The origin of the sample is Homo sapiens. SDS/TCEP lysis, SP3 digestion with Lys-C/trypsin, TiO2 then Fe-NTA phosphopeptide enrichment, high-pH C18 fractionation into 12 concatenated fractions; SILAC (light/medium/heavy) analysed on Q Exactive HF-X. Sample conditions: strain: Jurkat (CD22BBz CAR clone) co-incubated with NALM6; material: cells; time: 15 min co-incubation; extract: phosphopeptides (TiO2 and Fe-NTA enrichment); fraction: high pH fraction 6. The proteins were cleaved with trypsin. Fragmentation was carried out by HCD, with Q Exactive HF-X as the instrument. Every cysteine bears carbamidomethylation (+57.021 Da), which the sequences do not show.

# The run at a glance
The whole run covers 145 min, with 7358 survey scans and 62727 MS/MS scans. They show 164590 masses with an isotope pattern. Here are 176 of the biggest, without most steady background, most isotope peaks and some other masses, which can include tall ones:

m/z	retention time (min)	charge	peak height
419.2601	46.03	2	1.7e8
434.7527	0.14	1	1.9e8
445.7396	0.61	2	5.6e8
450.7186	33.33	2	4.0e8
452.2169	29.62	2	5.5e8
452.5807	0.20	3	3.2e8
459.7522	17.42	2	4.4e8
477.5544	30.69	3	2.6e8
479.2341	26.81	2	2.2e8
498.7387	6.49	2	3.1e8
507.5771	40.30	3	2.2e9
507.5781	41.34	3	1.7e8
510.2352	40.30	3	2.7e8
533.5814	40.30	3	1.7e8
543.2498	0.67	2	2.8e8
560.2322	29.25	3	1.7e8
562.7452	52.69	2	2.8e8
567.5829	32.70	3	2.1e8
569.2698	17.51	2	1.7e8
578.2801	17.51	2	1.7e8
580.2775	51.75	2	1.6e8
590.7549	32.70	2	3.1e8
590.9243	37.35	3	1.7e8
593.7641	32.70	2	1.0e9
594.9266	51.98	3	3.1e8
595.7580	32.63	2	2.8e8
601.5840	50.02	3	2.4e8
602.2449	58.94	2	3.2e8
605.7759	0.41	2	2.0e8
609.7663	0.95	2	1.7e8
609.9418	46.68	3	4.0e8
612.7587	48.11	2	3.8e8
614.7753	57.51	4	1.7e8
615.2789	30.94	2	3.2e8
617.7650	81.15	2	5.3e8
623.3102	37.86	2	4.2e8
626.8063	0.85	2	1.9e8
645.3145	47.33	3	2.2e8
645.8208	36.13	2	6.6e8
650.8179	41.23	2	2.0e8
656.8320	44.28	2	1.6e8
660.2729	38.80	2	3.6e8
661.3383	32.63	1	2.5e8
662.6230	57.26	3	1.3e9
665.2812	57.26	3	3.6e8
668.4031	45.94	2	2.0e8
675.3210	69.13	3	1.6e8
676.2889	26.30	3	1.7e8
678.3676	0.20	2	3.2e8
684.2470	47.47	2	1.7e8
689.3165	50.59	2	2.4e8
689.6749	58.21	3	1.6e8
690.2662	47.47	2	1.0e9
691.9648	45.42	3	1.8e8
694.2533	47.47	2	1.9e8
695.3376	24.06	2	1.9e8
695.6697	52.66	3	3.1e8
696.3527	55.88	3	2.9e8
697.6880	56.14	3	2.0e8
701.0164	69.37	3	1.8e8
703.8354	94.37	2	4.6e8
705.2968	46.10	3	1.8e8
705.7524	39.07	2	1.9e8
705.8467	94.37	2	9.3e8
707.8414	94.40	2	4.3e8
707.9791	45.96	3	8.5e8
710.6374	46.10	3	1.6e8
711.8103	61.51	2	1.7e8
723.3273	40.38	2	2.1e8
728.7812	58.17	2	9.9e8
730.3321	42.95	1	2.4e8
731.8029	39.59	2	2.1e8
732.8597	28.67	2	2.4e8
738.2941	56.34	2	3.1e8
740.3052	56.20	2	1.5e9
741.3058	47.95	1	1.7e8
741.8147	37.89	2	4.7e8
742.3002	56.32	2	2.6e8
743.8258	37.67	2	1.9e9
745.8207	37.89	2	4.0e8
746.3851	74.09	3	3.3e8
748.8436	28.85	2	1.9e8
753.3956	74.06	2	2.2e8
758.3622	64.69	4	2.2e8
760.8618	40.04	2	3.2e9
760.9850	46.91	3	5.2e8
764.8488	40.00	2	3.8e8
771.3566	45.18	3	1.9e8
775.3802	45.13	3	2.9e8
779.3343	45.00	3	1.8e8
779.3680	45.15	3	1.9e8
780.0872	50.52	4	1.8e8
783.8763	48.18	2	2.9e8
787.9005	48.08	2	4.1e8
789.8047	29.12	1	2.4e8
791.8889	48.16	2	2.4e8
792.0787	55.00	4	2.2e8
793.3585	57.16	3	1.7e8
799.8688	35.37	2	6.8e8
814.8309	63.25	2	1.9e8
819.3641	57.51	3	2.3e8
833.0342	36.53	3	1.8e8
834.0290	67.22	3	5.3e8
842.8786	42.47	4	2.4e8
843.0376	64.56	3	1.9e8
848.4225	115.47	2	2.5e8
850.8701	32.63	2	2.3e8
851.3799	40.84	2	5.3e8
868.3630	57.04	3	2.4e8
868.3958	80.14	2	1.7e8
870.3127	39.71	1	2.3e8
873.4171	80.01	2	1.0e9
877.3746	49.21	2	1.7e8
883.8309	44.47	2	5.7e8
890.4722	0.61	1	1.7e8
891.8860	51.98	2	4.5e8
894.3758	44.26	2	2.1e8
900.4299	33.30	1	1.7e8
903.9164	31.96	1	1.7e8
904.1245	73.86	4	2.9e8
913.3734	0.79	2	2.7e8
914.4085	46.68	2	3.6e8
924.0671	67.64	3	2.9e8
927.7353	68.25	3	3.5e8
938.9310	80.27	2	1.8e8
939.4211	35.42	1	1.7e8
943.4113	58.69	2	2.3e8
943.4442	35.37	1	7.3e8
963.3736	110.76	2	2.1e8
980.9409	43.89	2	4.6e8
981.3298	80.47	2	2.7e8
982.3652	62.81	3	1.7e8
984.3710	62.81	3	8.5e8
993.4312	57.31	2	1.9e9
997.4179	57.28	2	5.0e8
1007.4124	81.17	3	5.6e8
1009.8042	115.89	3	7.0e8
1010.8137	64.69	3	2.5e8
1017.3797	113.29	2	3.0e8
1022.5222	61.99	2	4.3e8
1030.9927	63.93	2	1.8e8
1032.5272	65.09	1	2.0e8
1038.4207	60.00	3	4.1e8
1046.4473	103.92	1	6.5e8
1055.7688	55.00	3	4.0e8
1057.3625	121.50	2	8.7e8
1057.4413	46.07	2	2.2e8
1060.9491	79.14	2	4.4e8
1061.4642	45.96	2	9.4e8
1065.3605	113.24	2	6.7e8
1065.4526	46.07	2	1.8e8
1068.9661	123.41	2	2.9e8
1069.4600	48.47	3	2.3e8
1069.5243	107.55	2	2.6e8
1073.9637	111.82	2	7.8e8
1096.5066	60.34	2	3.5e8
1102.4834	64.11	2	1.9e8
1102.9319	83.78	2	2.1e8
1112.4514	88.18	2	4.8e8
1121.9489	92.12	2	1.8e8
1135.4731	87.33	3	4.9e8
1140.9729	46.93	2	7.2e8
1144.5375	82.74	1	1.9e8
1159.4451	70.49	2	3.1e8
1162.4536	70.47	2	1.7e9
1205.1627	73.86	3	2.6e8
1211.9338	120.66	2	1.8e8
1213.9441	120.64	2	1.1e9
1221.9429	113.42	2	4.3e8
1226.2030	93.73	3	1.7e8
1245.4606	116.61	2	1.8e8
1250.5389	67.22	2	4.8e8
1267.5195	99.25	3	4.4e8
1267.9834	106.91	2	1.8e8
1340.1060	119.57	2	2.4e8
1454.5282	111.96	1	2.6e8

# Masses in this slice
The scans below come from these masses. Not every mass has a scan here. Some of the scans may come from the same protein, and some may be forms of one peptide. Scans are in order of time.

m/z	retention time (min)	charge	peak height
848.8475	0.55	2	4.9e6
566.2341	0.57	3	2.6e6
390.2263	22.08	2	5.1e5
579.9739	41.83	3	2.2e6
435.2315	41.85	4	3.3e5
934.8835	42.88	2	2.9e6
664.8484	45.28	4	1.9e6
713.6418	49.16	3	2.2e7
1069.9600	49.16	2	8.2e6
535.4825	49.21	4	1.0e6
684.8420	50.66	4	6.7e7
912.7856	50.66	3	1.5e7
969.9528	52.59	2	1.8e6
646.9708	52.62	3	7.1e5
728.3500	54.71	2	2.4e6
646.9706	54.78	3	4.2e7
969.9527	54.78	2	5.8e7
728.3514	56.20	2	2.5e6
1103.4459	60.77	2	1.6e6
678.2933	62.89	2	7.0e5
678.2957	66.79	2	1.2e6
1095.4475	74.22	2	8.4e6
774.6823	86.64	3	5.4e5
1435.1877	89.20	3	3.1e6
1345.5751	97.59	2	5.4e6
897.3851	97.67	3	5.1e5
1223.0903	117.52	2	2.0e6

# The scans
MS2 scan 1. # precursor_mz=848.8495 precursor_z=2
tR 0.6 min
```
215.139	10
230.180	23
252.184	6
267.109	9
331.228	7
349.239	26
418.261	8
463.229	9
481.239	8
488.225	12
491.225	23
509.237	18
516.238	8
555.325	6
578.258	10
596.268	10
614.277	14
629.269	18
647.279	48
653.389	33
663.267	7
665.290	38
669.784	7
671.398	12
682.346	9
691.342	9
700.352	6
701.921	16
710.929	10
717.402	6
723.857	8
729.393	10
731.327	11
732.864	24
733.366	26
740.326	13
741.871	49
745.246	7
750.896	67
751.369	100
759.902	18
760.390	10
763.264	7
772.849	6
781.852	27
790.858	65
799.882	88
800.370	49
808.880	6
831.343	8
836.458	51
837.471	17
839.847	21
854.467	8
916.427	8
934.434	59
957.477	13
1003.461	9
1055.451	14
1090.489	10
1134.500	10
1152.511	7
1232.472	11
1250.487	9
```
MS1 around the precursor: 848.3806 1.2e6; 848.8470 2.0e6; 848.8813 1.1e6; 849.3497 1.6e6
Peptide: EIEHSS(ph)PPSHS(ph)PK(+4)T
Conf.: 0.98
Source protein: Lysosomal cholesterol signaling protein (GPR155, Q7Z3F1)
Assignments: 252.184 = y2; 349.239 = y3; 516.238 = y4; 740.326 = y6; 934.434 = y8; 663.267 = y11^2; 509.237 = b4; 596.268 = b5; 763.264 = b6; 331.228 = y3-H2O; 418.261 = y4-H3PO4; 555.325 = y5-H3PO4; 836.458 = y8-H3PO4; 916.427 = y8-H2O; 1003.461 = y9-H3PO4; 1090.489 = y10-H3PO4; 614.277 = y11-H3PO4^2; 491.225 = b4-H2O; 578.258 = b5-H2O; 665.290 = b6-H3PO4; 745.246 = b6-H2O; 1250.487 = b11-H3PO4; 215.139 = a2; 481.239 = a4; 839.847 = parent-H2O^2

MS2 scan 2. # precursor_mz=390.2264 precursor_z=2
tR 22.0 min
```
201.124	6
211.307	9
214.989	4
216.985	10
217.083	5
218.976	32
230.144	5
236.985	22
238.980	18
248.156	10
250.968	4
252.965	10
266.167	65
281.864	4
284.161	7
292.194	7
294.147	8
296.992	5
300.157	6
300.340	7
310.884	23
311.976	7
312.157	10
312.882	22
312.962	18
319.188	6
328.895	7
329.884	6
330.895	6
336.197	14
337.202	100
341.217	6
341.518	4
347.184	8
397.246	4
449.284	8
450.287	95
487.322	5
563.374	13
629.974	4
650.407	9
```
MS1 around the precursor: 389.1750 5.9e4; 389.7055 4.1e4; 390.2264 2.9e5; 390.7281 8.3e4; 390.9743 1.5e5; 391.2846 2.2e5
Peptide: ESLIADK(+4)
Conf.: 0.85
Could also be: ESILADK(+4) (confidence 0.10)
The I/L forms fit the peaks equally well.
Source protein: Cytoplasmic FMR1-interacting protein 1 (CYFIP1, Q7L576) (or a close relative)
Assignments (best match): 266.167 = y2; 337.202 = y3; 450.287 = y4; 563.374 = y5; 650.407 = y6; 217.083 = b2; 248.156 = y2-H2O; 312.157 = b3-H2O; 201.124 = SL internal; 300.157 = IAD internal

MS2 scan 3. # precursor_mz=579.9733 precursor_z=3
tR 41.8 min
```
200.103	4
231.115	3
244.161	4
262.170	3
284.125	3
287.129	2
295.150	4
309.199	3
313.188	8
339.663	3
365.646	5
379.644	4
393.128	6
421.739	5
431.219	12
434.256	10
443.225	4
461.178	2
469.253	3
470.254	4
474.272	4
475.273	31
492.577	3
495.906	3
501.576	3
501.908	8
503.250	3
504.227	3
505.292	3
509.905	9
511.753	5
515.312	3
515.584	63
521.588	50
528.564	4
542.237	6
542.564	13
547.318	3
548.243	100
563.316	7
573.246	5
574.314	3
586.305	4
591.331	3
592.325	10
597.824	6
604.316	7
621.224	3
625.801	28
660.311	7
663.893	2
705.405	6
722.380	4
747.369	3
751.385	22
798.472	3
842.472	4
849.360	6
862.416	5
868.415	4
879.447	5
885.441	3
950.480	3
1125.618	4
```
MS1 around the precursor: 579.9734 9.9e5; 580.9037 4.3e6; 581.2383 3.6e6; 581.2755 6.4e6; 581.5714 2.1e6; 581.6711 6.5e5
Peptide: LAEK(+4)S(ph)PSVHISAPGEK(+4)
Conf.: 0.90
Source protein: RNA exonuclease 1 homolog (REXO1, Q8N1G1)
Assignments: 434.256 = y4; 505.292 = y5; 592.325 = y6; 705.405 = y7; 842.472 = y8; 421.739 = y8^2; 1125.618 = y11; 563.316 = y11^2; 262.170 = y2-H2O; 574.314 = y6-H2O; 597.824 = y12-H3PO4^2; 663.893 = y13-H3PO4^2; 515.312 = b5-H3PO4; 798.472 = b8-H3PO4; 547.318 = parent-H3PO4^3

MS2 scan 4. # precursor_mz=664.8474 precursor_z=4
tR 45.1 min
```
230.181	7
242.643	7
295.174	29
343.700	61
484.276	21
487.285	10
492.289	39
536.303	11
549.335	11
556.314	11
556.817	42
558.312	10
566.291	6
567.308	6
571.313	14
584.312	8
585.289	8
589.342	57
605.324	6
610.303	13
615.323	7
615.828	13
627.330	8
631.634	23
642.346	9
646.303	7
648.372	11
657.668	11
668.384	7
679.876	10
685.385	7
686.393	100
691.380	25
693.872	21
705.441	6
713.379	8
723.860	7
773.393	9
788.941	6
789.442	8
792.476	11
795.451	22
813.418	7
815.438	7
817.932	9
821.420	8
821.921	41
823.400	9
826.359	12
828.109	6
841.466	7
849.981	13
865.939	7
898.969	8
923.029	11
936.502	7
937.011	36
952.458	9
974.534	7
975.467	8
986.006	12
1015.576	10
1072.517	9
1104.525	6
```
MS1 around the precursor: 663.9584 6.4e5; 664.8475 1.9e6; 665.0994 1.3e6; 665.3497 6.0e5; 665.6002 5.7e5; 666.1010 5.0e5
Peptide: SS(ph)PK(+4)TPPR(+6)R(+6)PVPVADCEPPPVDR(+6)
Conf.: 0.50
Could also be: SSPK(+4)T(ph)PPR(+6)R(+6)PVPVADCEPPPVDR(+6) (confidence 0.30); S(ph)SPK(+4)TPPR(+6)R(+6)PVPVADCEPPPVDR(+6) (confidence 0.10)
Too few site-determining ions to place the modification firmly.
Source protein: GRB2-associated-binding protein 1 (GAB1, Q13480)
Assignments (best match): 492.289 = y4; 589.342 = y5; 295.174 = y5^2; 686.393 = y6; 343.700 = y6^2; 815.438 = y7; 975.467 = y8; 691.380 = y18^3; 841.466 = b15^2; 986.006 = b17^2; 657.668 = b17^3; 668.384 = y6-H2O; 487.285 = b5-H3PO4; 792.476 = b15-H3PO4^2; 937.011 = b17-H3PO4^2; 230.181 = PK(+4) internal

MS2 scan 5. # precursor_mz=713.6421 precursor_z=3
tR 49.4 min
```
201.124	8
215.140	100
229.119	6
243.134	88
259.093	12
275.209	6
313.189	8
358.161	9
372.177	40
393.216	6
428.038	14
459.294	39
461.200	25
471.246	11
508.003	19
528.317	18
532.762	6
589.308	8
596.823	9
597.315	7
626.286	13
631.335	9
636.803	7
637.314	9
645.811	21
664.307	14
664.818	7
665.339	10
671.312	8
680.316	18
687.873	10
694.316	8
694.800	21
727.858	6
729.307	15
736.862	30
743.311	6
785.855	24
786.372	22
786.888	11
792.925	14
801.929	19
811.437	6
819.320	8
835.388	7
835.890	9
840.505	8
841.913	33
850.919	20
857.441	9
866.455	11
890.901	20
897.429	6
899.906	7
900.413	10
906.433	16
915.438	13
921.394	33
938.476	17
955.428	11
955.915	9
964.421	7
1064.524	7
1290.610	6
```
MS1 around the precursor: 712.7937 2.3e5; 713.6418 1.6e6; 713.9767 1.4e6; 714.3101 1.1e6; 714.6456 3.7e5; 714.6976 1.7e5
Peptide: IEEVLS(ph)PEGS(ph)PSKS(ph)PSKK
Conf.: 0.98
Source protein: Gamma-adducin (ADD3, Q9UEY8)
Assignments: 275.209 = y2; 459.294 = y4; 626.286 = y5; 938.476 = y8; 694.800 = y12^2; 243.134 = b2; 372.177 = b3; 471.246 = b4; 528.317 = y5-H3PO4; 1064.524 = y10-H3PO4; 532.762 = y10-H3PO4^2; 1290.610 = y12-H3PO4; 645.811 = y12-H3PO4^2; 729.307 = y13-H3PO4^2; 785.855 = y14-H3PO4^2; 835.388 = y15-H3PO4^2; 899.906 = y16-H3PO4^2; 964.421 = y17-H3PO4^2; 215.140 = a2; 201.124 = EV-CO internal; 229.119 = EV internal; 259.093 = EE internal; 313.189 = PSK internal; 358.161 = EEV internal; 835.890 = y15-H3PO4^2 13C; 900.413 = y16-H3PO4^2 13C

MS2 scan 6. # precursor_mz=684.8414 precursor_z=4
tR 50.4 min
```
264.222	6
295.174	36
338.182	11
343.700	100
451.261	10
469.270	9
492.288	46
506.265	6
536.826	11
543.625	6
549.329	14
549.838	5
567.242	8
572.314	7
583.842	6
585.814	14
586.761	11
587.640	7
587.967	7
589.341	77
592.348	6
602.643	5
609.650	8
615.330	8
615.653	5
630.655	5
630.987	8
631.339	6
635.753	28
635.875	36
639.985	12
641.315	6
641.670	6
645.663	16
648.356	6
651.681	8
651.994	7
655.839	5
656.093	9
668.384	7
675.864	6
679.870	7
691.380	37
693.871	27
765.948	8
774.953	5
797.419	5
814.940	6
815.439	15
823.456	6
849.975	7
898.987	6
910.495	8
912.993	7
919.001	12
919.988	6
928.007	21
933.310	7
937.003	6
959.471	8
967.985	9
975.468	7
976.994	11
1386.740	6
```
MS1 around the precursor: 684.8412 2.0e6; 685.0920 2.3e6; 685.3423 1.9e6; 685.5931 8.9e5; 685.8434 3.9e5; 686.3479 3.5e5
Peptide: SS(ph)PK(+4)T(ph)PPR(+6)R(+6)PVPVADCEPPPVDR(+6)
Conf.: 0.45
Could also be: S(ph)S(ph)PK(+4)TPPR(+6)R(+6)PVPVADCEPPPVDR(+6) (confidence 0.25); S(ph)SPK(+4)T(ph)PPR(+6)R(+6)PVPVADCEPPPVDR(+6) (confidence 0.20)
Too few site-determining ions to place the modification firmly.
Source protein: GRB2-associated-binding protein 1 (GAB1, Q13480)
Assignments (best match): 492.288 = y4; 589.341 = y5; 295.174 = y5^2; 343.700 = y6^2; 815.439 = y7; 975.468 = y8; 691.380 = y18^3; 587.967 = b15^3; 641.315 = b16^3; 572.314 = y5-NH3; 668.384 = y6-H2O; 797.419 = y7-H2O; 976.994 = b17-H3PO4^2; 506.265 = PPPVD internal

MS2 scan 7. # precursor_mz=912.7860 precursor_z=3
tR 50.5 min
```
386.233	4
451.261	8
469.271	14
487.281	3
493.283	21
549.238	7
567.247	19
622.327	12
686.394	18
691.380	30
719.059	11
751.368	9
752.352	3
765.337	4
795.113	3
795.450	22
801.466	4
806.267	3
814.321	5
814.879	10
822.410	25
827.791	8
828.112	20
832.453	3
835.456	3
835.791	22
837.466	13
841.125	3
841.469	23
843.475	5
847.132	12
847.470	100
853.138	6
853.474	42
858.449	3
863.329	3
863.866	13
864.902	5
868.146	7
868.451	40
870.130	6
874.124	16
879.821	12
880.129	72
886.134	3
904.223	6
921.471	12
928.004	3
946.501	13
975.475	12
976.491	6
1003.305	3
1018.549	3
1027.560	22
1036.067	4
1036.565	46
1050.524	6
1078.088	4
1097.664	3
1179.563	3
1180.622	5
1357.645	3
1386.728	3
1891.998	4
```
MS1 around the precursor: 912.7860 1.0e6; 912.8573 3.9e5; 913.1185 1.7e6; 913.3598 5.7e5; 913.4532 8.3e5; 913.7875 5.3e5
Peptide: SS(ph)PK(+4)T(ph)PPR(+6)R(+6)PVPVADCEPPPVDR(+6)
Conf.: 0.50
Could also be: S(ph)SPK(+4)T(ph)PPR(+6)R(+6)PVPVADCEPPPVDR(+6) (confidence 0.35)
Too few site-determining ions to place the modification firmly.
Source protein: GRB2-associated-binding protein 1 (GAB1, Q13480)
Assignments (best match): 686.394 = y6; 975.475 = y8; 1357.645 = y12; 858.449 = y15^2; 1036.565 = y18^2; 828.112 = y21^3; 1027.560 = y18-H2O^2; 1078.088 = y19-H3PO4^2; 386.233 = b4-H3PO4; 567.247 = b5-H3PO4; 832.453 = b15-H3PO4^2; 880.129 = parent-H3PO4^3

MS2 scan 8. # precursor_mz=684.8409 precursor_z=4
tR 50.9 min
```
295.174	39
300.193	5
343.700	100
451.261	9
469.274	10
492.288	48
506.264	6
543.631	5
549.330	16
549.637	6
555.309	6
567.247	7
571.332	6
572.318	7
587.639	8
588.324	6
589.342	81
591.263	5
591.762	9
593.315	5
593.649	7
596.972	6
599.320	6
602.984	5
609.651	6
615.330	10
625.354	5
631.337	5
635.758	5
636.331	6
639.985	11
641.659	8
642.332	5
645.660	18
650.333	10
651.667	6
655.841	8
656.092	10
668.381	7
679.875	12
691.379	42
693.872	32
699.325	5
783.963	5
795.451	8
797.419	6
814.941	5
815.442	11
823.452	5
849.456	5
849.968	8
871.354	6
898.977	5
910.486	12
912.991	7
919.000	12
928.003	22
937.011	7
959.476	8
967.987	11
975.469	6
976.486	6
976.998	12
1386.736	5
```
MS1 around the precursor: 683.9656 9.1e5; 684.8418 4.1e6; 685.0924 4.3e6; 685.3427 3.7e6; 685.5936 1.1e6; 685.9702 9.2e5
Peptide: SS(ph)PK(+4)T(ph)PPR(+6)R(+6)PVPVADCEPPPVDR(+6)
Conf.: 0.40
Could also be: S(ph)S(ph)PK(+4)TPPR(+6)R(+6)PVPVADCEPPPVDR(+6) (confidence 0.30); S(ph)SPK(+4)T(ph)PPR(+6)R(+6)PVPVADCEPPPVDR(+6) (confidence 0.20)
Too few site-determining ions to place the modification firmly.
Source protein: GRB2-associated-binding protein 1 (GAB1, Q13480)
Assignments (best match): 492.288 = y4; 589.342 = y5; 295.174 = y5^2; 343.700 = y6^2; 815.442 = y7; 975.469 = y8; 691.379 = y18^3; 571.332 = y5-H2O; 572.318 = y5-NH3; 668.381 = y6-H2O; 797.419 = y7-H2O; 567.247 = b5-H3PO4; 976.998 = b17-H3PO4^2; 506.264 = PPPVD internal

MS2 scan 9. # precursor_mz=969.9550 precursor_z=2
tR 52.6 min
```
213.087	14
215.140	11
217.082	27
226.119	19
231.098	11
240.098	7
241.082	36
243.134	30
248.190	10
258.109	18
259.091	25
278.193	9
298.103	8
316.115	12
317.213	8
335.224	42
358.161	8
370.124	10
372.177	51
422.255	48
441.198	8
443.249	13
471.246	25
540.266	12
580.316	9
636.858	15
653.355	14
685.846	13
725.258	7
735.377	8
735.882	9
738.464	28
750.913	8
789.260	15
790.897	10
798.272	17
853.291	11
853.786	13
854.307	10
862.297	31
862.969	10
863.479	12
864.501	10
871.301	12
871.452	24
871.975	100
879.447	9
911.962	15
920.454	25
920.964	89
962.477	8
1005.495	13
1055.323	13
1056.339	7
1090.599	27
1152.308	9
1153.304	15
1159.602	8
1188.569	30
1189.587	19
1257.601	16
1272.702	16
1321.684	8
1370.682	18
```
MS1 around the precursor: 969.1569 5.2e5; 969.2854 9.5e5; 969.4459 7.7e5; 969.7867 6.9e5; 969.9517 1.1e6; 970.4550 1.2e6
Compared with scan 5, the neutral mass is about 200.01 Da lighter. Recurring here: scan 5's b2, b3 and b4. Shifted by that mass: that scan's y8 to 738.464 (y7 here).
Peptide: IEEVLS(ph)PEGS(ph)PSK(+4)SPSK(+4)
Conf.: 0.98
Source protein: Gamma-adducin (ADD3, Q9UEY8)
Assignments: 335.224 = y3; 422.255 = y4; 738.464 = y7; 962.477 = y9; 1188.569 = y11; 243.134 = b2; 372.177 = b3; 471.246 = b4; 317.213 = y3-H2O; 864.501 = y9-H3PO4; 1090.599 = y11-H3PO4; 1257.601 = y12-H3PO4; 1370.682 = y13-H3PO4; 685.846 = y13-H3PO4^2; 735.377 = y14-H3PO4^2; 653.355 = b6-H3PO4; 879.447 = b8-H3PO4; 215.140 = a2; 443.249 = a4; 920.964 = parent-H3PO4^2; 231.098 = EE-CO internal; 241.082 = EE-H2O internal; 259.091 = EE internal; 358.161 = EEV internal; 735.882 = y14-H3PO4^2 13C

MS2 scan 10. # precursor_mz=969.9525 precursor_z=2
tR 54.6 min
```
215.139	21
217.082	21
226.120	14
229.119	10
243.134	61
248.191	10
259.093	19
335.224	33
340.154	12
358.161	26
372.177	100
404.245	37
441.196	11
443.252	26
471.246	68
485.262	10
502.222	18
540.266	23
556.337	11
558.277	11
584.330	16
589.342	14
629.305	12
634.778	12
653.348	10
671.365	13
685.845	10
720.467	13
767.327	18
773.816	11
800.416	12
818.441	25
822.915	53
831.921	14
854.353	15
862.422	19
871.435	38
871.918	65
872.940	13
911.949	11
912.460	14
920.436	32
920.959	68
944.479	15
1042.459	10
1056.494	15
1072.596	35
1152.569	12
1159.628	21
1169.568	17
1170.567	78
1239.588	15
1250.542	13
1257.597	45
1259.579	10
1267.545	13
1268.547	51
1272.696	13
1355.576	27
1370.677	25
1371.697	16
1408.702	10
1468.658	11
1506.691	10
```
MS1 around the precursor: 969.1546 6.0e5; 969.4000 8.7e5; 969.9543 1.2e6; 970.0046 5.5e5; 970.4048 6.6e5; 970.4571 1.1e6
The same precursor as scan 9, but 2 min later. A modification may sit on another residue here, which would move the fragments between the two sites. The peaks in common include that scan's b2, b3, b4 and y3.
Peptide: IEEVLSPEGS(ph)PSK(+4)S(ph)PSK(+4)
Conf.: 0.75
Could also be: IEEVLSPEGSPS(ph)K(+4)S(ph)PSK(+4) (confidence 0.15); IEEVLSPEGS(ph)PSK(+4)SPS(ph)K(+4) (confidence 0.05)
Too few site-determining ions to place the modification firmly.
Source protein: Gamma-adducin (ADD3, Q9UEY8)
Assignments (best match): 335.224 = y3; 502.222 = y4; 1268.547 = y11; 634.778 = y11^2; 1355.576 = y12; 1468.658 = y13; 243.134 = b2; 372.177 = b3; 471.246 = b4; 584.330 = b5; 671.365 = b6; 404.245 = y4-H3PO4; 800.416 = y7-H2O; 944.479 = y9-H3PO4; 1170.567 = y11-H3PO4; 1250.542 = y11-H2O; 1257.597 = y12-H3PO4; 629.305 = y12-H3PO4^2; 1370.677 = y13-H3PO4; 685.845 = y13-H3PO4^2; 653.348 = b6-H2O; 215.139 = a2; 443.252 = a4; 556.337 = a5; 920.959 = parent-H3PO4^2; 229.119 = EV internal; 259.093 = EE internal; 340.154 = EEV-H2O internal; 358.161 = EEV internal

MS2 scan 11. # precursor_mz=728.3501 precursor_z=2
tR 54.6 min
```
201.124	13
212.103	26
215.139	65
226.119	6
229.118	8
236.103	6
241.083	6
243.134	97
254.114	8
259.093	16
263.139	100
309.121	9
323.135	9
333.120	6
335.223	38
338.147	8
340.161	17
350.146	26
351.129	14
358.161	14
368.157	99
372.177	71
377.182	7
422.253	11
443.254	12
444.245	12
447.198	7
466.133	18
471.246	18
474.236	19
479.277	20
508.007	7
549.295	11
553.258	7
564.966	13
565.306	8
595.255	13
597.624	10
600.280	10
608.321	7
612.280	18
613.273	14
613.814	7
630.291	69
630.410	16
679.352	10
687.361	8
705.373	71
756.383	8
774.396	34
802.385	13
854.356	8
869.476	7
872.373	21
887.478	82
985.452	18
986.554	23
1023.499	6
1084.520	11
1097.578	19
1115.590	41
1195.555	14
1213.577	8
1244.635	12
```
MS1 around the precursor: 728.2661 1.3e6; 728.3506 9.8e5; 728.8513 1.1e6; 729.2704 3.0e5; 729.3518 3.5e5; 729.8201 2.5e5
Relative to scan 9, the neutral mass is about 483.21 Da lighter. Shared peaks include scan 9's b2, b3, b4, y3 and y4. Moved by the same mass: scan 9's y9 to 479.277 (y5 here), y11 to 705.373 (y7 here).
Peptide: IEEVLS(ph)PEGSPSK(+4)
Conf.: 0.99
Source protein: Gamma-adducin (ADD3, Q9UEY8)
Assignments: 335.223 = y3; 422.253 = y4; 479.277 = y5; 608.321 = y6; 705.373 = y7; 872.373 = y8; 985.452 = y9; 1084.520 = y10; 1213.577 = y11; 243.134 = b2; 372.177 = b3; 471.246 = b4; 687.361 = y7-H2O; 774.396 = y8-H3PO4; 854.356 = y8-H2O; 887.478 = y9-H3PO4; 444.245 = y9-H3PO4^2; 986.554 = y10-H3PO4; 1115.590 = y11-H3PO4; 1195.555 = y11-H2O; 1244.635 = y12-H3PO4; 1023.499 = b10-H3PO4; 215.139 = a2; 443.254 = a4; 201.124 = EV-CO internal; 229.118 = EV internal; 241.083 = EE-H2O internal; 259.093 = EE internal; 358.161 = EEV internal

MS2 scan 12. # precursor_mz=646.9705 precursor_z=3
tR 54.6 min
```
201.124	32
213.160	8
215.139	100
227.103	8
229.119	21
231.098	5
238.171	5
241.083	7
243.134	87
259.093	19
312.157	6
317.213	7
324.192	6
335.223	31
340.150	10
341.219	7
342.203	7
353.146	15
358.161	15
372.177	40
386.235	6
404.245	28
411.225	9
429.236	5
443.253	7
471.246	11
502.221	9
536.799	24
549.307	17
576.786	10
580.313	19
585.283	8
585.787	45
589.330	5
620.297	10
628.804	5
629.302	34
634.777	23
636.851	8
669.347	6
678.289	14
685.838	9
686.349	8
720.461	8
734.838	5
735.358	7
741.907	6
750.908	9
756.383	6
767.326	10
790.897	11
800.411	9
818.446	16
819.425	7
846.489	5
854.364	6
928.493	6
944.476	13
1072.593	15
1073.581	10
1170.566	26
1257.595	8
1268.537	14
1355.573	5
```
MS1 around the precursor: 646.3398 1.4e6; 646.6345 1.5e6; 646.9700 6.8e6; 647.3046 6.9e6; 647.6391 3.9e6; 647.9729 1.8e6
Same neutral mass as scan 9, in a different charge state, but 2 min later. A modification may sit on another residue here, which would move the fragments between the two sites. The peaks in common include scan 9's b2, b3, b4 and y3.
Peptide: IEEVLSPEGS(ph)PSK(+4)S(ph)PSK(+4)
Conf.: 0.90
Could also be: IEEVLSPEGSPS(ph)K(+4)S(ph)PSK(+4) (confidence 0.10)
Too few site-determining ions to place the modification firmly.
Source protein: Gamma-adducin (ADD3, Q9UEY8)
Assignments (best match): 238.171 = y2; 335.223 = y3; 502.221 = y4; 1268.537 = y11; 634.777 = y11^2; 1355.573 = y12; 678.289 = y12^2; 734.838 = y13^2; 243.134 = b2; 372.177 = b3; 471.246 = b4; 317.213 = y3-H2O; 404.245 = y4-H3PO4; 800.411 = y7-H2O; 944.476 = y9-H3PO4; 1170.566 = y11-H3PO4; 585.787 = y11-H3PO4^2; 1257.595 = y12-H3PO4; 629.302 = y12-H3PO4^2; 685.838 = y13-H3PO4^2; 215.139 = a2; 443.253 = a4; 201.124 = LS internal; 213.160 = VL internal; 227.103 = PE internal; 229.119 = EV internal; 231.098 = EE-CO internal; 241.083 = EE-H2O internal; 259.093 = EE internal; 324.192 = EVL-H2O internal; 340.150 = EEV-H2O internal; 342.203 = EVL internal; 358.161 = EEV internal; 429.236 = EVLS internal

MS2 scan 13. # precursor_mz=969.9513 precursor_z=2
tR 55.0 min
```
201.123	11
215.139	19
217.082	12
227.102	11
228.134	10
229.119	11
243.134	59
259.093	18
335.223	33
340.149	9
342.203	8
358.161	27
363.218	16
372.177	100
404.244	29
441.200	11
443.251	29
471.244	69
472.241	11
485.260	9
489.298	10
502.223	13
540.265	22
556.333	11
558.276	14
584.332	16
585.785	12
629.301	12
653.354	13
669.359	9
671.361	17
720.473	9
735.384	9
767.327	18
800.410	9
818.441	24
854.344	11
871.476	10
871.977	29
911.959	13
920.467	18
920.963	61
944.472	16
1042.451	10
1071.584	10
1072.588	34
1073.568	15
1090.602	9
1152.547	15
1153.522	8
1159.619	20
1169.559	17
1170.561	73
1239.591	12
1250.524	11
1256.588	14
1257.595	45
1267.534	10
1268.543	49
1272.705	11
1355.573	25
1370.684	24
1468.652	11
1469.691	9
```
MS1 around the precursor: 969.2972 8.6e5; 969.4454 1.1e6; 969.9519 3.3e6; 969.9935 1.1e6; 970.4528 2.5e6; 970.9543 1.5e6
Same neutral mass as scan 12, at another charge and at about the same time. The peaks in common include scan 12's b2, b3, b4, y3, y4, y11 and y12.
Peptide: IEEVLSPEGS(ph)PSK(+4)S(ph)PSK(+4)
Conf.: 0.75
Could also be: IEEVLSPEGSPS(ph)K(+4)S(ph)PSK(+4) (confidence 0.15); IEEVLSPEGS(ph)PSK(+4)SPS(ph)K(+4) (confidence 0.05)
Too few site-determining ions to place the modification firmly.
Source protein: Gamma-adducin (ADD3, Q9UEY8)
Assignments (best match): 335.223 = y3; 502.223 = y4; 1042.451 = y9; 1268.543 = y11; 1355.573 = y12; 1468.652 = y13; 243.134 = b2; 372.177 = b3; 471.244 = b4; 584.332 = b5; 671.361 = b6; 404.244 = y4-H3PO4; 800.410 = y7-H2O; 944.472 = y9-H3PO4; 1170.561 = y11-H3PO4; 1250.524 = y11-H2O; 585.785 = y11-H3PO4^2; 1257.595 = y12-H3PO4; 629.301 = y12-H3PO4^2; 1370.684 = y13-H3PO4; 735.384 = y14-H3PO4^2; 653.354 = b6-H2O; 215.139 = a2; 443.251 = a4; 556.333 = a5; 920.963 = parent-H3PO4^2; 201.123 = LS internal; 227.102 = PE internal; 229.119 = EV internal; 259.093 = EE internal; 340.149 = EEV-H2O internal; 342.203 = EVL internal; 358.161 = EEV internal

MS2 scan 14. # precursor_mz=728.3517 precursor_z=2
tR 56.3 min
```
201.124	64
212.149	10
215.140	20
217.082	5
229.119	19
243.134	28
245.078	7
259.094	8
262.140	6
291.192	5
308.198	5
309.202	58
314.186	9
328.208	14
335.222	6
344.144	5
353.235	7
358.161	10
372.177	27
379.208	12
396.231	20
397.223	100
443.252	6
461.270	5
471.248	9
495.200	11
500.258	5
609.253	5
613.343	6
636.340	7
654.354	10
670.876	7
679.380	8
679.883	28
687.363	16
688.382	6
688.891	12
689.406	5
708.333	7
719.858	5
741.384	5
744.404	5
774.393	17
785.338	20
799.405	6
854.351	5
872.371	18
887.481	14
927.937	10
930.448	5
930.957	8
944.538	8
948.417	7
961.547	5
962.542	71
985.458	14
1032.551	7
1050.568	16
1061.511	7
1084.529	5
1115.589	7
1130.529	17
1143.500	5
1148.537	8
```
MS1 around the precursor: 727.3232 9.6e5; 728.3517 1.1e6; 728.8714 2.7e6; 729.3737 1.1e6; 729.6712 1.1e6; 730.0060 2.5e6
The same precursor as scan 11, but 2 min later. A modification may sit on another residue here, which would move the fragments between the two sites. Recurring here: that scan's b2, b3, b4, y3, y8, y9 and y10.
Peptide: IEEVLSPEGS(ph)PSK(+4)
Conf.: 0.95
Source protein: Gamma-adducin (ADD3, Q9UEY8)
Assignments: 335.222 = y3; 785.338 = y7; 872.371 = y8; 985.458 = y9; 1084.529 = y10; 243.134 = b2; 372.177 = b3; 471.248 = b4; 461.270 = y5-H3PO4; 687.363 = y7-H3PO4; 774.393 = y8-H3PO4; 854.351 = y8-H2O; 887.481 = y9-H3PO4; 1115.589 = y11-H3PO4; 215.140 = a2; 443.252 = a4; 358.161 = EEV internal

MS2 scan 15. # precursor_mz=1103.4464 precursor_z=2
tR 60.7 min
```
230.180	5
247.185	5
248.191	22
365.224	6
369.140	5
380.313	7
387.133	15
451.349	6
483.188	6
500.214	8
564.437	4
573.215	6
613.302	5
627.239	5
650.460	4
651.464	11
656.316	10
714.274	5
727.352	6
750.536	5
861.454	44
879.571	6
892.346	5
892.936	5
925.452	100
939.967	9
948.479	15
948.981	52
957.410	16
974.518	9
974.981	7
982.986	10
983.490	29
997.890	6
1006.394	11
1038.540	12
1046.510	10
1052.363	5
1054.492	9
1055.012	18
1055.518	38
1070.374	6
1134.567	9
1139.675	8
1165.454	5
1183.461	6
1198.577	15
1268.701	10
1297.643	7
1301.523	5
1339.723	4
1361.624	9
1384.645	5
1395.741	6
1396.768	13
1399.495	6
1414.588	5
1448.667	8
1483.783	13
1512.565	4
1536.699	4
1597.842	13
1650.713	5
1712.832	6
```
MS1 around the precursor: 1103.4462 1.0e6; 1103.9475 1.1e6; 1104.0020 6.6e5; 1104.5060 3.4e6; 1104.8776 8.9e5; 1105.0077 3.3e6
Peptide: T(ph)ASDTDSSYCIPTAGM(ox)SPSR(+6)
Conf.: 0.55
Could also be: TAS(ph)DTDSSYCIPTAGM(ox)SPSR(+6) (confidence 0.20); TASDT(ph)DSSYCIPTAGM(ox)SPSR(+6) (confidence 0.15); TASDTDS(ph)SYCIPTAGM(ox)SPSR(+6) (confidence 0.05)
Too few site-determining ions to place the modification firmly.
Source protein: GRB2-associated-binding protein 1 (GAB1, Q13480)
Assignments (best match): 365.224 = y3; 656.316 = y6; 727.352 = y7; 925.452 = y9; 1038.540 = y10; 1198.577 = y11; 1361.624 = y12; 1448.667 = y13; 1650.713 = y15; 861.454 = y9-CH4SO; 1134.567 = y11-CH4SO; 1297.643 = y12-CH4SO; 573.215 = b6-H3PO4; 1070.374 = b10-H3PO4; 1183.461 = b11-H3PO4

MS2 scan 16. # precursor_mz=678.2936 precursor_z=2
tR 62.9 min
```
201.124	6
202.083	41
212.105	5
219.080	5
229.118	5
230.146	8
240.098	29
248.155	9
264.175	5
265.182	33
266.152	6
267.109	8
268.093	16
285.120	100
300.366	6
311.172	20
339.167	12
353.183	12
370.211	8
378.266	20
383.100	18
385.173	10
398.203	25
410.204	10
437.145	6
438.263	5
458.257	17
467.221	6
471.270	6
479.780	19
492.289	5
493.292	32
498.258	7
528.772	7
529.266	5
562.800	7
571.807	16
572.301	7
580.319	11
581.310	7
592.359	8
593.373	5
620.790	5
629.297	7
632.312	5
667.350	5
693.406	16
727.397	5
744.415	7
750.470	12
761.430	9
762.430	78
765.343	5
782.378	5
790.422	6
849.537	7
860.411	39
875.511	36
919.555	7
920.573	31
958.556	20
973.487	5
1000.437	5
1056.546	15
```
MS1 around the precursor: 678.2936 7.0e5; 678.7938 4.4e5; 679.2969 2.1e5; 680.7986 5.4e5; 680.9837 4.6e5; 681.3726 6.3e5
Peptide: SNT(ph)IS(ph)TVDLNK(+4)
Conf.: 0.55
Could also be: S(ph)NTIS(ph)TVDLNK(+4) (confidence 0.40)
Too few site-determining ions to place the modification firmly.
Source protein: GRB2-associated-binding protein 1 (GAB1, Q13480)
Assignments (best match): 265.182 = y2; 378.266 = y3; 493.292 = y4; 592.359 = y5; 693.406 = y6; 860.411 = y7; 973.487 = y8; 202.083 = b2; 383.100 = b3; 248.155 = y2-NH3; 762.430 = y7-H3PO4; 875.511 = y8-H3PO4; 438.263 = y8-H3PO4^2; 1056.546 = y9-H3PO4; 528.772 = y9-H3PO4^2; 285.120 = b3-H3PO4; 398.203 = b4-H3PO4; 629.297 = parent-H3PO4^2; 201.124 = TV internal; 229.118 = DL internal

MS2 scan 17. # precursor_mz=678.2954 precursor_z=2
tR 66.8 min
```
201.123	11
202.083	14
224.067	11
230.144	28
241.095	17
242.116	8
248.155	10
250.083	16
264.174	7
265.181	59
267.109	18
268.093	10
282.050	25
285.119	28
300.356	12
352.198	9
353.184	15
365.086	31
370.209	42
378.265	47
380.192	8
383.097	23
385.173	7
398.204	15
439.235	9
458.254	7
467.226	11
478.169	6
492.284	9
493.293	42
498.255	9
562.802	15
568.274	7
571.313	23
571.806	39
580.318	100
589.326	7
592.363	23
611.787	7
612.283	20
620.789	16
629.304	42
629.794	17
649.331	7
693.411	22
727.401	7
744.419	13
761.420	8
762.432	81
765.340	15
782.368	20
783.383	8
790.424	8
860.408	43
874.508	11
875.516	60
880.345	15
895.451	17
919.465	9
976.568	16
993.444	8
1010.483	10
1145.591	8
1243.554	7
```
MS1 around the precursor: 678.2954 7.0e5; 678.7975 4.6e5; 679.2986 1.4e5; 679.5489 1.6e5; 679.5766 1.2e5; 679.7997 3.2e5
Peptide: S(ph)NTIS(ph)TVDLNK(+4)
Conf.: 0.90
Could also be: S(ph)NTIST(ph)VDLNK(+4) (confidence 0.05)
Too few site-determining ions to place the modification firmly.
Source protein: GRB2-associated-binding protein 1 (GAB1, Q13480)
Assignments (best match): 265.181 = y2; 378.265 = y3; 493.293 = y4; 592.363 = y5; 693.411 = y6; 860.408 = y7; 282.050 = b2; 383.097 = b3; 248.155 = y2-NH3; 762.432 = y7-H3PO4; 875.516 = y8-H3PO4; 976.568 = y9-H3PO4; 285.119 = b3-H3PO4; 365.086 = b3-H2O; 398.204 = b4-H3PO4; 478.169 = b4-H2O; 880.345 = b8-H3PO4; 629.304 = parent-H3PO4^2; 201.123 = TV internal

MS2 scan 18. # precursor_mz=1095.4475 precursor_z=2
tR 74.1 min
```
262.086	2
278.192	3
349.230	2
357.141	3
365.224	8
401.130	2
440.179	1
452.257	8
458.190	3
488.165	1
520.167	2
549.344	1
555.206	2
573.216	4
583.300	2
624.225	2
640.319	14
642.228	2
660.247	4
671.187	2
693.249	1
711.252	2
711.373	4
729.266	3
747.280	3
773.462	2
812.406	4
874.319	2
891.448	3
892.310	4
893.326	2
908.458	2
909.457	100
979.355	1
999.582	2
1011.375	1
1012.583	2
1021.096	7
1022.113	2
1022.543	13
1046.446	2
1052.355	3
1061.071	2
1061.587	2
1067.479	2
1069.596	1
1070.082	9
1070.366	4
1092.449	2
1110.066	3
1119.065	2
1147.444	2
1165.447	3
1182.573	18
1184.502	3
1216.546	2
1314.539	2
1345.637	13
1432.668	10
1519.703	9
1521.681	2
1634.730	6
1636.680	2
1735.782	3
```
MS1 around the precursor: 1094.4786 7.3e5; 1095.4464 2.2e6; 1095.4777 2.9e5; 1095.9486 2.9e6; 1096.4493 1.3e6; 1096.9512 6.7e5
Peptide: TAS(ph)DTDSSYCIPTAGMSPSR(+6)
Conf.: 0.50
Could also be: T(ph)ASDTDSSYCIPTAGMSPSR(+6) (confidence 0.45)
Too few site-determining ions to place the modification firmly.
Source protein: GRB2-associated-binding protein 1 (GAB1, Q13480)
Assignments (best match): 365.224 = y3; 452.257 = y4; 583.300 = y5; 640.319 = y6; 812.406 = y8; 909.457 = y9; 1022.543 = y10; 1182.573 = y11; 1345.637 = y12; 1432.668 = y13; 1519.703 = y14; 1634.730 = y15; 1735.782 = y16; 891.448 = y9-H2O; 357.141 = b4-H3PO4; 458.190 = b5-H3PO4; 573.216 = b6-H3PO4; 660.247 = b7-H3PO4; 747.280 = b8-H3PO4; 1070.366 = b10-H3PO4

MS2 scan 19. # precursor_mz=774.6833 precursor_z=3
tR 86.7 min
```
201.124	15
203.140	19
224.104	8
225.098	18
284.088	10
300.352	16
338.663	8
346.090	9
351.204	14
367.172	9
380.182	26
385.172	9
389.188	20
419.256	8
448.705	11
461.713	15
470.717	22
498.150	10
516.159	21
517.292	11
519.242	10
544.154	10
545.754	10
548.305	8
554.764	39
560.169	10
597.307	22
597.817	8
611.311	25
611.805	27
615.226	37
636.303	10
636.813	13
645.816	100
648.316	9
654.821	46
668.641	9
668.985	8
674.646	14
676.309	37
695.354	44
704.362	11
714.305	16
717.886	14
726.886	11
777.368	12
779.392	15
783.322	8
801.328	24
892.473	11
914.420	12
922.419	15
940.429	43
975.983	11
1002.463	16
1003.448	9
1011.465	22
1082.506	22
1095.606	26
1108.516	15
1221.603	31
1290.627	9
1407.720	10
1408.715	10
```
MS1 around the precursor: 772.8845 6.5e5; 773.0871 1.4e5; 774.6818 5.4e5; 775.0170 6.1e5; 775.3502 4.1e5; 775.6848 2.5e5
Peptide: HSASVGHTYPAISVVS(ph)TDDDLA
Conf.: 0.65
Could also be: HSASVGHTYPAISVVST(ph)DDDLA (confidence 0.20); HSASVGHTYPAIS(ph)VVSTDDDLA (confidence 0.05)
Too few site-determining ions to place the modification firmly.
Source protein: Very low-density lipoprotein receptor (VLDLR, P98155)
Assignments (best match): 203.140 = y2; 225.098 = b2; 676.309 = b7; 338.663 = b7^2; 777.368 = b8; 389.188 = b8^2; 940.429 = b9; 470.717 = b9^2; 519.242 = b10^2; 1108.516 = b11; 554.764 = b11^2; 1221.603 = b12; 611.311 = b12^2; 654.821 = b13^2; 1407.720 = b14; 704.362 = b14^2; 1003.448 = y10-H3PO4; 380.182 = b8-H2O^2; 922.419 = b9-H2O; 461.713 = b9-H2O^2; 545.754 = b11-H2O^2; 1290.627 = b13-H2O; 645.816 = b13-H2O^2; 695.354 = b14-H2O^2; 1011.465 = b20-H3PO4^2; 201.124 = IS internal; 346.090 = DDD internal; 1408.715 = b14 13C

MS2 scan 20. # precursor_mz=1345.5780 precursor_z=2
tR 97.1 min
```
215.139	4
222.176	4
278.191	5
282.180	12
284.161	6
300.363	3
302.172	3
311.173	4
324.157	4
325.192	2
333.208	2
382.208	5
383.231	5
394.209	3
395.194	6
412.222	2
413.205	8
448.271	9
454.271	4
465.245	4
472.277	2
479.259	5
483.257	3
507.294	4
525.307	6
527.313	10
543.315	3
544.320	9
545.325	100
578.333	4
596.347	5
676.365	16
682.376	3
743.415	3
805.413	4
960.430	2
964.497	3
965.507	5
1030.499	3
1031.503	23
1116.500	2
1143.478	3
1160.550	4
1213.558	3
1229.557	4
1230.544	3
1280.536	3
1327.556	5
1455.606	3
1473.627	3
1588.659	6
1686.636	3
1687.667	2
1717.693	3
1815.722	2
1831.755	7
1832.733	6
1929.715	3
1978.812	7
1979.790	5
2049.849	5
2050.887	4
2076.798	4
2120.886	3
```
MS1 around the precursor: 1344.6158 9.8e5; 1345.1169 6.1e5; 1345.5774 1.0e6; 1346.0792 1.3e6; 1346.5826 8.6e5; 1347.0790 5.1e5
Peptide: TLSVAAAFNEDEDS(ph)EPEEMPPEAK(+4)
Conf.: 0.99
Source protein: PEST proteolytic signal-containing nuclear protein (PCNP, Q8WW12)
Assignments: 222.176 = y2; 448.271 = y4; 545.325 = y5; 676.365 = y6; 805.413 = y7; 1031.503 = y9; 1160.550 = y10; 1327.556 = y11; 1686.636 = y14; 1929.715 = y16; 2076.798 = y17; 215.139 = b2; 302.172 = b3; 472.277 = b5; 543.315 = b6; 333.208 = y3-H2O; 527.313 = y5-H2O; 1229.557 = y11-H3PO4; 1473.627 = y13-H3PO4; 1588.659 = y14-H3PO4; 1831.755 = y16-H3PO4; 1978.812 = y17-H3PO4; 2049.849 = y18-H3PO4; 2120.886 = y19-H3PO4; 284.161 = b3-H2O; 383.231 = b4-H2O; 454.271 = b5-H2O; 525.307 = b6-H2O; 596.347 = b7-H2O; 743.415 = b8-H2O; 324.157 = PPE internal; 395.194 = PPEA internal

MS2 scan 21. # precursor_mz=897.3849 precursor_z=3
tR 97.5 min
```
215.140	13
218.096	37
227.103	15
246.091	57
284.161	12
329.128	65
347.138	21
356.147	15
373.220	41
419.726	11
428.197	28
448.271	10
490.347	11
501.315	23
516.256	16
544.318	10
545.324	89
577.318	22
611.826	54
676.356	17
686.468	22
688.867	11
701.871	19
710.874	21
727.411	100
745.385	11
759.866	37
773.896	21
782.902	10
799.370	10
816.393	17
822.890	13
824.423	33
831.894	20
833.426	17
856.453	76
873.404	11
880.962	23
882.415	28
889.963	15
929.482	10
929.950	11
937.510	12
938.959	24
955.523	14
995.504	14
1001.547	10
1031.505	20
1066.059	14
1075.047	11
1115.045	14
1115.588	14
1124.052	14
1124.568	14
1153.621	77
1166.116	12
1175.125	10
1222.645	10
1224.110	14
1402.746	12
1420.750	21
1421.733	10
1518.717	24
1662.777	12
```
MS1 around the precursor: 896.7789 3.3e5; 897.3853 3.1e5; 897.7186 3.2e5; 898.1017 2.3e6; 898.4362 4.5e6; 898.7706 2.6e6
Same neutral mass as scan 20, in a different charge state and at about the same time. A modification may sit on another residue here, which would move the fragments between the two sites. Recurring here: scan 20's b2, y4, y5 and y9.
Peptide: TLS(ph)VAAAFNEDEDSEPEEMPPEAK(+4)
Conf.: 0.65
Could also be: TLSVAAAFNEDEDS(ph)EPEEMPPEAK(+4) (confidence 0.15)
Too few site-determining ions to place the modification firmly.
Source protein: PEST proteolytic signal-containing nuclear protein (PCNP, Q8WW12), if the peptide is right
Assignments (best match): 448.271 = y4; 545.324 = y5; 1031.505 = y9; 516.256 = y9^2; 215.140 = b2; 284.161 = b3-H3PO4

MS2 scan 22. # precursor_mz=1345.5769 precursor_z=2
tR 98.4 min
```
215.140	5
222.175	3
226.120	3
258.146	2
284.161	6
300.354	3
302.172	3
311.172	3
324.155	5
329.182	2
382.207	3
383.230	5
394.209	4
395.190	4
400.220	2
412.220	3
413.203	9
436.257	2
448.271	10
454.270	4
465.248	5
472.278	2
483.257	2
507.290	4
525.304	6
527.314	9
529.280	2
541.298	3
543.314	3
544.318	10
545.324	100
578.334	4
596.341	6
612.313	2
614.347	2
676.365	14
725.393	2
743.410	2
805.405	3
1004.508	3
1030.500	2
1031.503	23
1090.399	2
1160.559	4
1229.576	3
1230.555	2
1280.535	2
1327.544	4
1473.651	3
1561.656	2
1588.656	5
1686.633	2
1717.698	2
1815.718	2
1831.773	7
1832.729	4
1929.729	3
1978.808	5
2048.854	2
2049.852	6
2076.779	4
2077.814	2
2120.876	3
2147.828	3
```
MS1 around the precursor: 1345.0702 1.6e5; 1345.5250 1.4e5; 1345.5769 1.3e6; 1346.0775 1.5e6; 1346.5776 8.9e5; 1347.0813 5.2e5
Same precursor as scan 20. Shared peaks include that scan's y6, y7, y9, y10, y11, y14, y16 and y17.
Peptide: TLSVAAAFNEDEDS(ph)EPEEMPPEAK(+4)
Conf.: 0.99
Source protein: PEST proteolytic signal-containing nuclear protein (PCNP, Q8WW12)
Assignments: 222.175 = y2; 448.271 = y4; 545.324 = y5; 676.365 = y6; 805.405 = y7; 1031.503 = y9; 1160.559 = y10; 1327.544 = y11; 1686.633 = y14; 1929.729 = y16; 2076.779 = y17; 2147.828 = y18; 215.140 = b2; 302.172 = b3; 472.278 = b5; 543.314 = b6; 614.347 = b7; 1004.508 = b10; 527.314 = y5-H2O; 1229.576 = y11-H3PO4; 1473.651 = y13-H3PO4; 1588.656 = y14-H3PO4; 1717.698 = y15-H3PO4; 1831.773 = y16-H3PO4; 1978.808 = y17-H3PO4; 2049.852 = y18-H3PO4; 2120.876 = y19-H3PO4; 284.161 = b3-H2O; 383.230 = b4-H2O; 454.270 = b5-H2O; 525.304 = b6-H2O; 596.341 = b7-H2O; 743.410 = b8-H2O; 1230.555 = b12-H2O; 1561.656 = b15-H3PO4; 258.146 = SVA internal; 324.155 = PPE internal; 329.182 = SVAA internal; 395.190 = PPEA internal

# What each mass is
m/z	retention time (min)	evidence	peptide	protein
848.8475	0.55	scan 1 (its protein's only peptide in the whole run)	EIEHSS(ph)PPSHS(ph)PK(+4)T	GPR155 (rests on one peptide)
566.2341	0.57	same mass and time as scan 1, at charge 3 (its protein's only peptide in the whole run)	EIEHSS(ph)PPSHS(ph)PK(+4)T	GPR155 (rests on one peptide)
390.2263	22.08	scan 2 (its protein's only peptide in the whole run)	ESLIADK(+4)	CYFIP1 (or a close relative) (rests on one peptide)
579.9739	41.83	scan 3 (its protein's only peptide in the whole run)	LAEK(+4)S(ph)PSVHISAPGEK(+4)	REXO1 (rests on one peptide)
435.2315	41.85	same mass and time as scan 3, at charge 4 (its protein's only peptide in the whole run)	LAEK(+4)S(ph)PSVHISAPGEK(+4)	REXO1 (rests on one peptide)
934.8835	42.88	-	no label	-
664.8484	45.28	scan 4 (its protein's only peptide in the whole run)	SS(ph)PK(+4)TPPR(+6)R(+6)PVPVADCEPPPVDR(+6) (site uncertain)	GAB1 (rests on one peptide)
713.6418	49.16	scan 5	IEEVLS(ph)PEGS(ph)PSKS(ph)PSKK	ADD3
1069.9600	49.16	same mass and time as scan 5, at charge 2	IEEVLS(ph)PEGS(ph)PSKS(ph)PSKK	ADD3
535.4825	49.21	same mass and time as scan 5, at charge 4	IEEVLS(ph)PEGS(ph)PSKS(ph)PSKK	ADD3
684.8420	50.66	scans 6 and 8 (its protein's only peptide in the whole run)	SS(ph)PK(+4)T(ph)PPR(+6)R(+6)PVPVADCEPPPVDR(+6) (site uncertain)	GAB1 (rests on one peptide)
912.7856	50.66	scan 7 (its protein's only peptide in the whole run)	SS(ph)PK(+4)T(ph)PPR(+6)R(+6)PVPVADCEPPPVDR(+6) (site uncertain)	GAB1 (rests on one peptide)
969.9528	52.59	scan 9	IEEVLS(ph)PEGS(ph)PSK(+4)SPSK(+4)	ADD3
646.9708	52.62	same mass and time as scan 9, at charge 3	IEEVLS(ph)PEGS(ph)PSK(+4)SPSK(+4)	ADD3
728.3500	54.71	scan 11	IEEVLS(ph)PEGSPSK(+4)	ADD3
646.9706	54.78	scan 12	IEEVLSPEGS(ph)PSK(+4)S(ph)PSK(+4) (site uncertain)	ADD3
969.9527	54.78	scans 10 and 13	IEEVLSPEGS(ph)PSK(+4)S(ph)PSK(+4) (site uncertain)	ADD3
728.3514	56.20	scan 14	IEEVLSPEGS(ph)PSK(+4)	ADD3
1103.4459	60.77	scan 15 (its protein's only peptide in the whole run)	T(ph)ASDTDSSYCIPTAGM(ox)SPSR(+6) (site uncertain)	GAB1 (rests on one peptide)
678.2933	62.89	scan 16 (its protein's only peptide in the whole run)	SNT(ph)IS(ph)TVDLNK(+4) (site uncertain)	GAB1 (rests on one peptide)
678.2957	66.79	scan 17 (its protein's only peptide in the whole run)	S(ph)NTIS(ph)TVDLNK(+4) (site uncertain)	GAB1 (rests on one peptide)
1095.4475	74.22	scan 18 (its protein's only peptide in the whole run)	TAS(ph)DTDSSYCIPTAGMSPSR(+6) (site uncertain)	GAB1 (rests on one peptide)
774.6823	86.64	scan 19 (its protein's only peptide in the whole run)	HSASVGHTYPAISVVS(ph)TDDDLA (site uncertain)	VLDLR (rests on one peptide)
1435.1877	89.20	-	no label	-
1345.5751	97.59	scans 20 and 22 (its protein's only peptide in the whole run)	TLSVAAAFNEDEDS(ph)EPEEMPPEAK(+4)	PCNP (rests on one peptide)
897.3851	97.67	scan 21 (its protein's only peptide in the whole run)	TLS(ph)VAAAFNEDEDSEPEEMPPEAK(+4) (uncertain)	PCNP, if the peptide is right (rests on one peptide)
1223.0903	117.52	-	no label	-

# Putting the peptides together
- Scans 4, 6, 7, 8, 15, 16, 17 and 18: 3 peptides of GRB2-associated-binding protein 1 (GAB1, Q13480). These scans cover residues 365-395 and 499-521 of its 694 residues.
- Scans 5, 9, 10, 11, 12, 13 and 14: 3 peptides of Gamma-adducin (ADD3, Q9UEY8). These scans cover residues 668-685 of its 706 residues.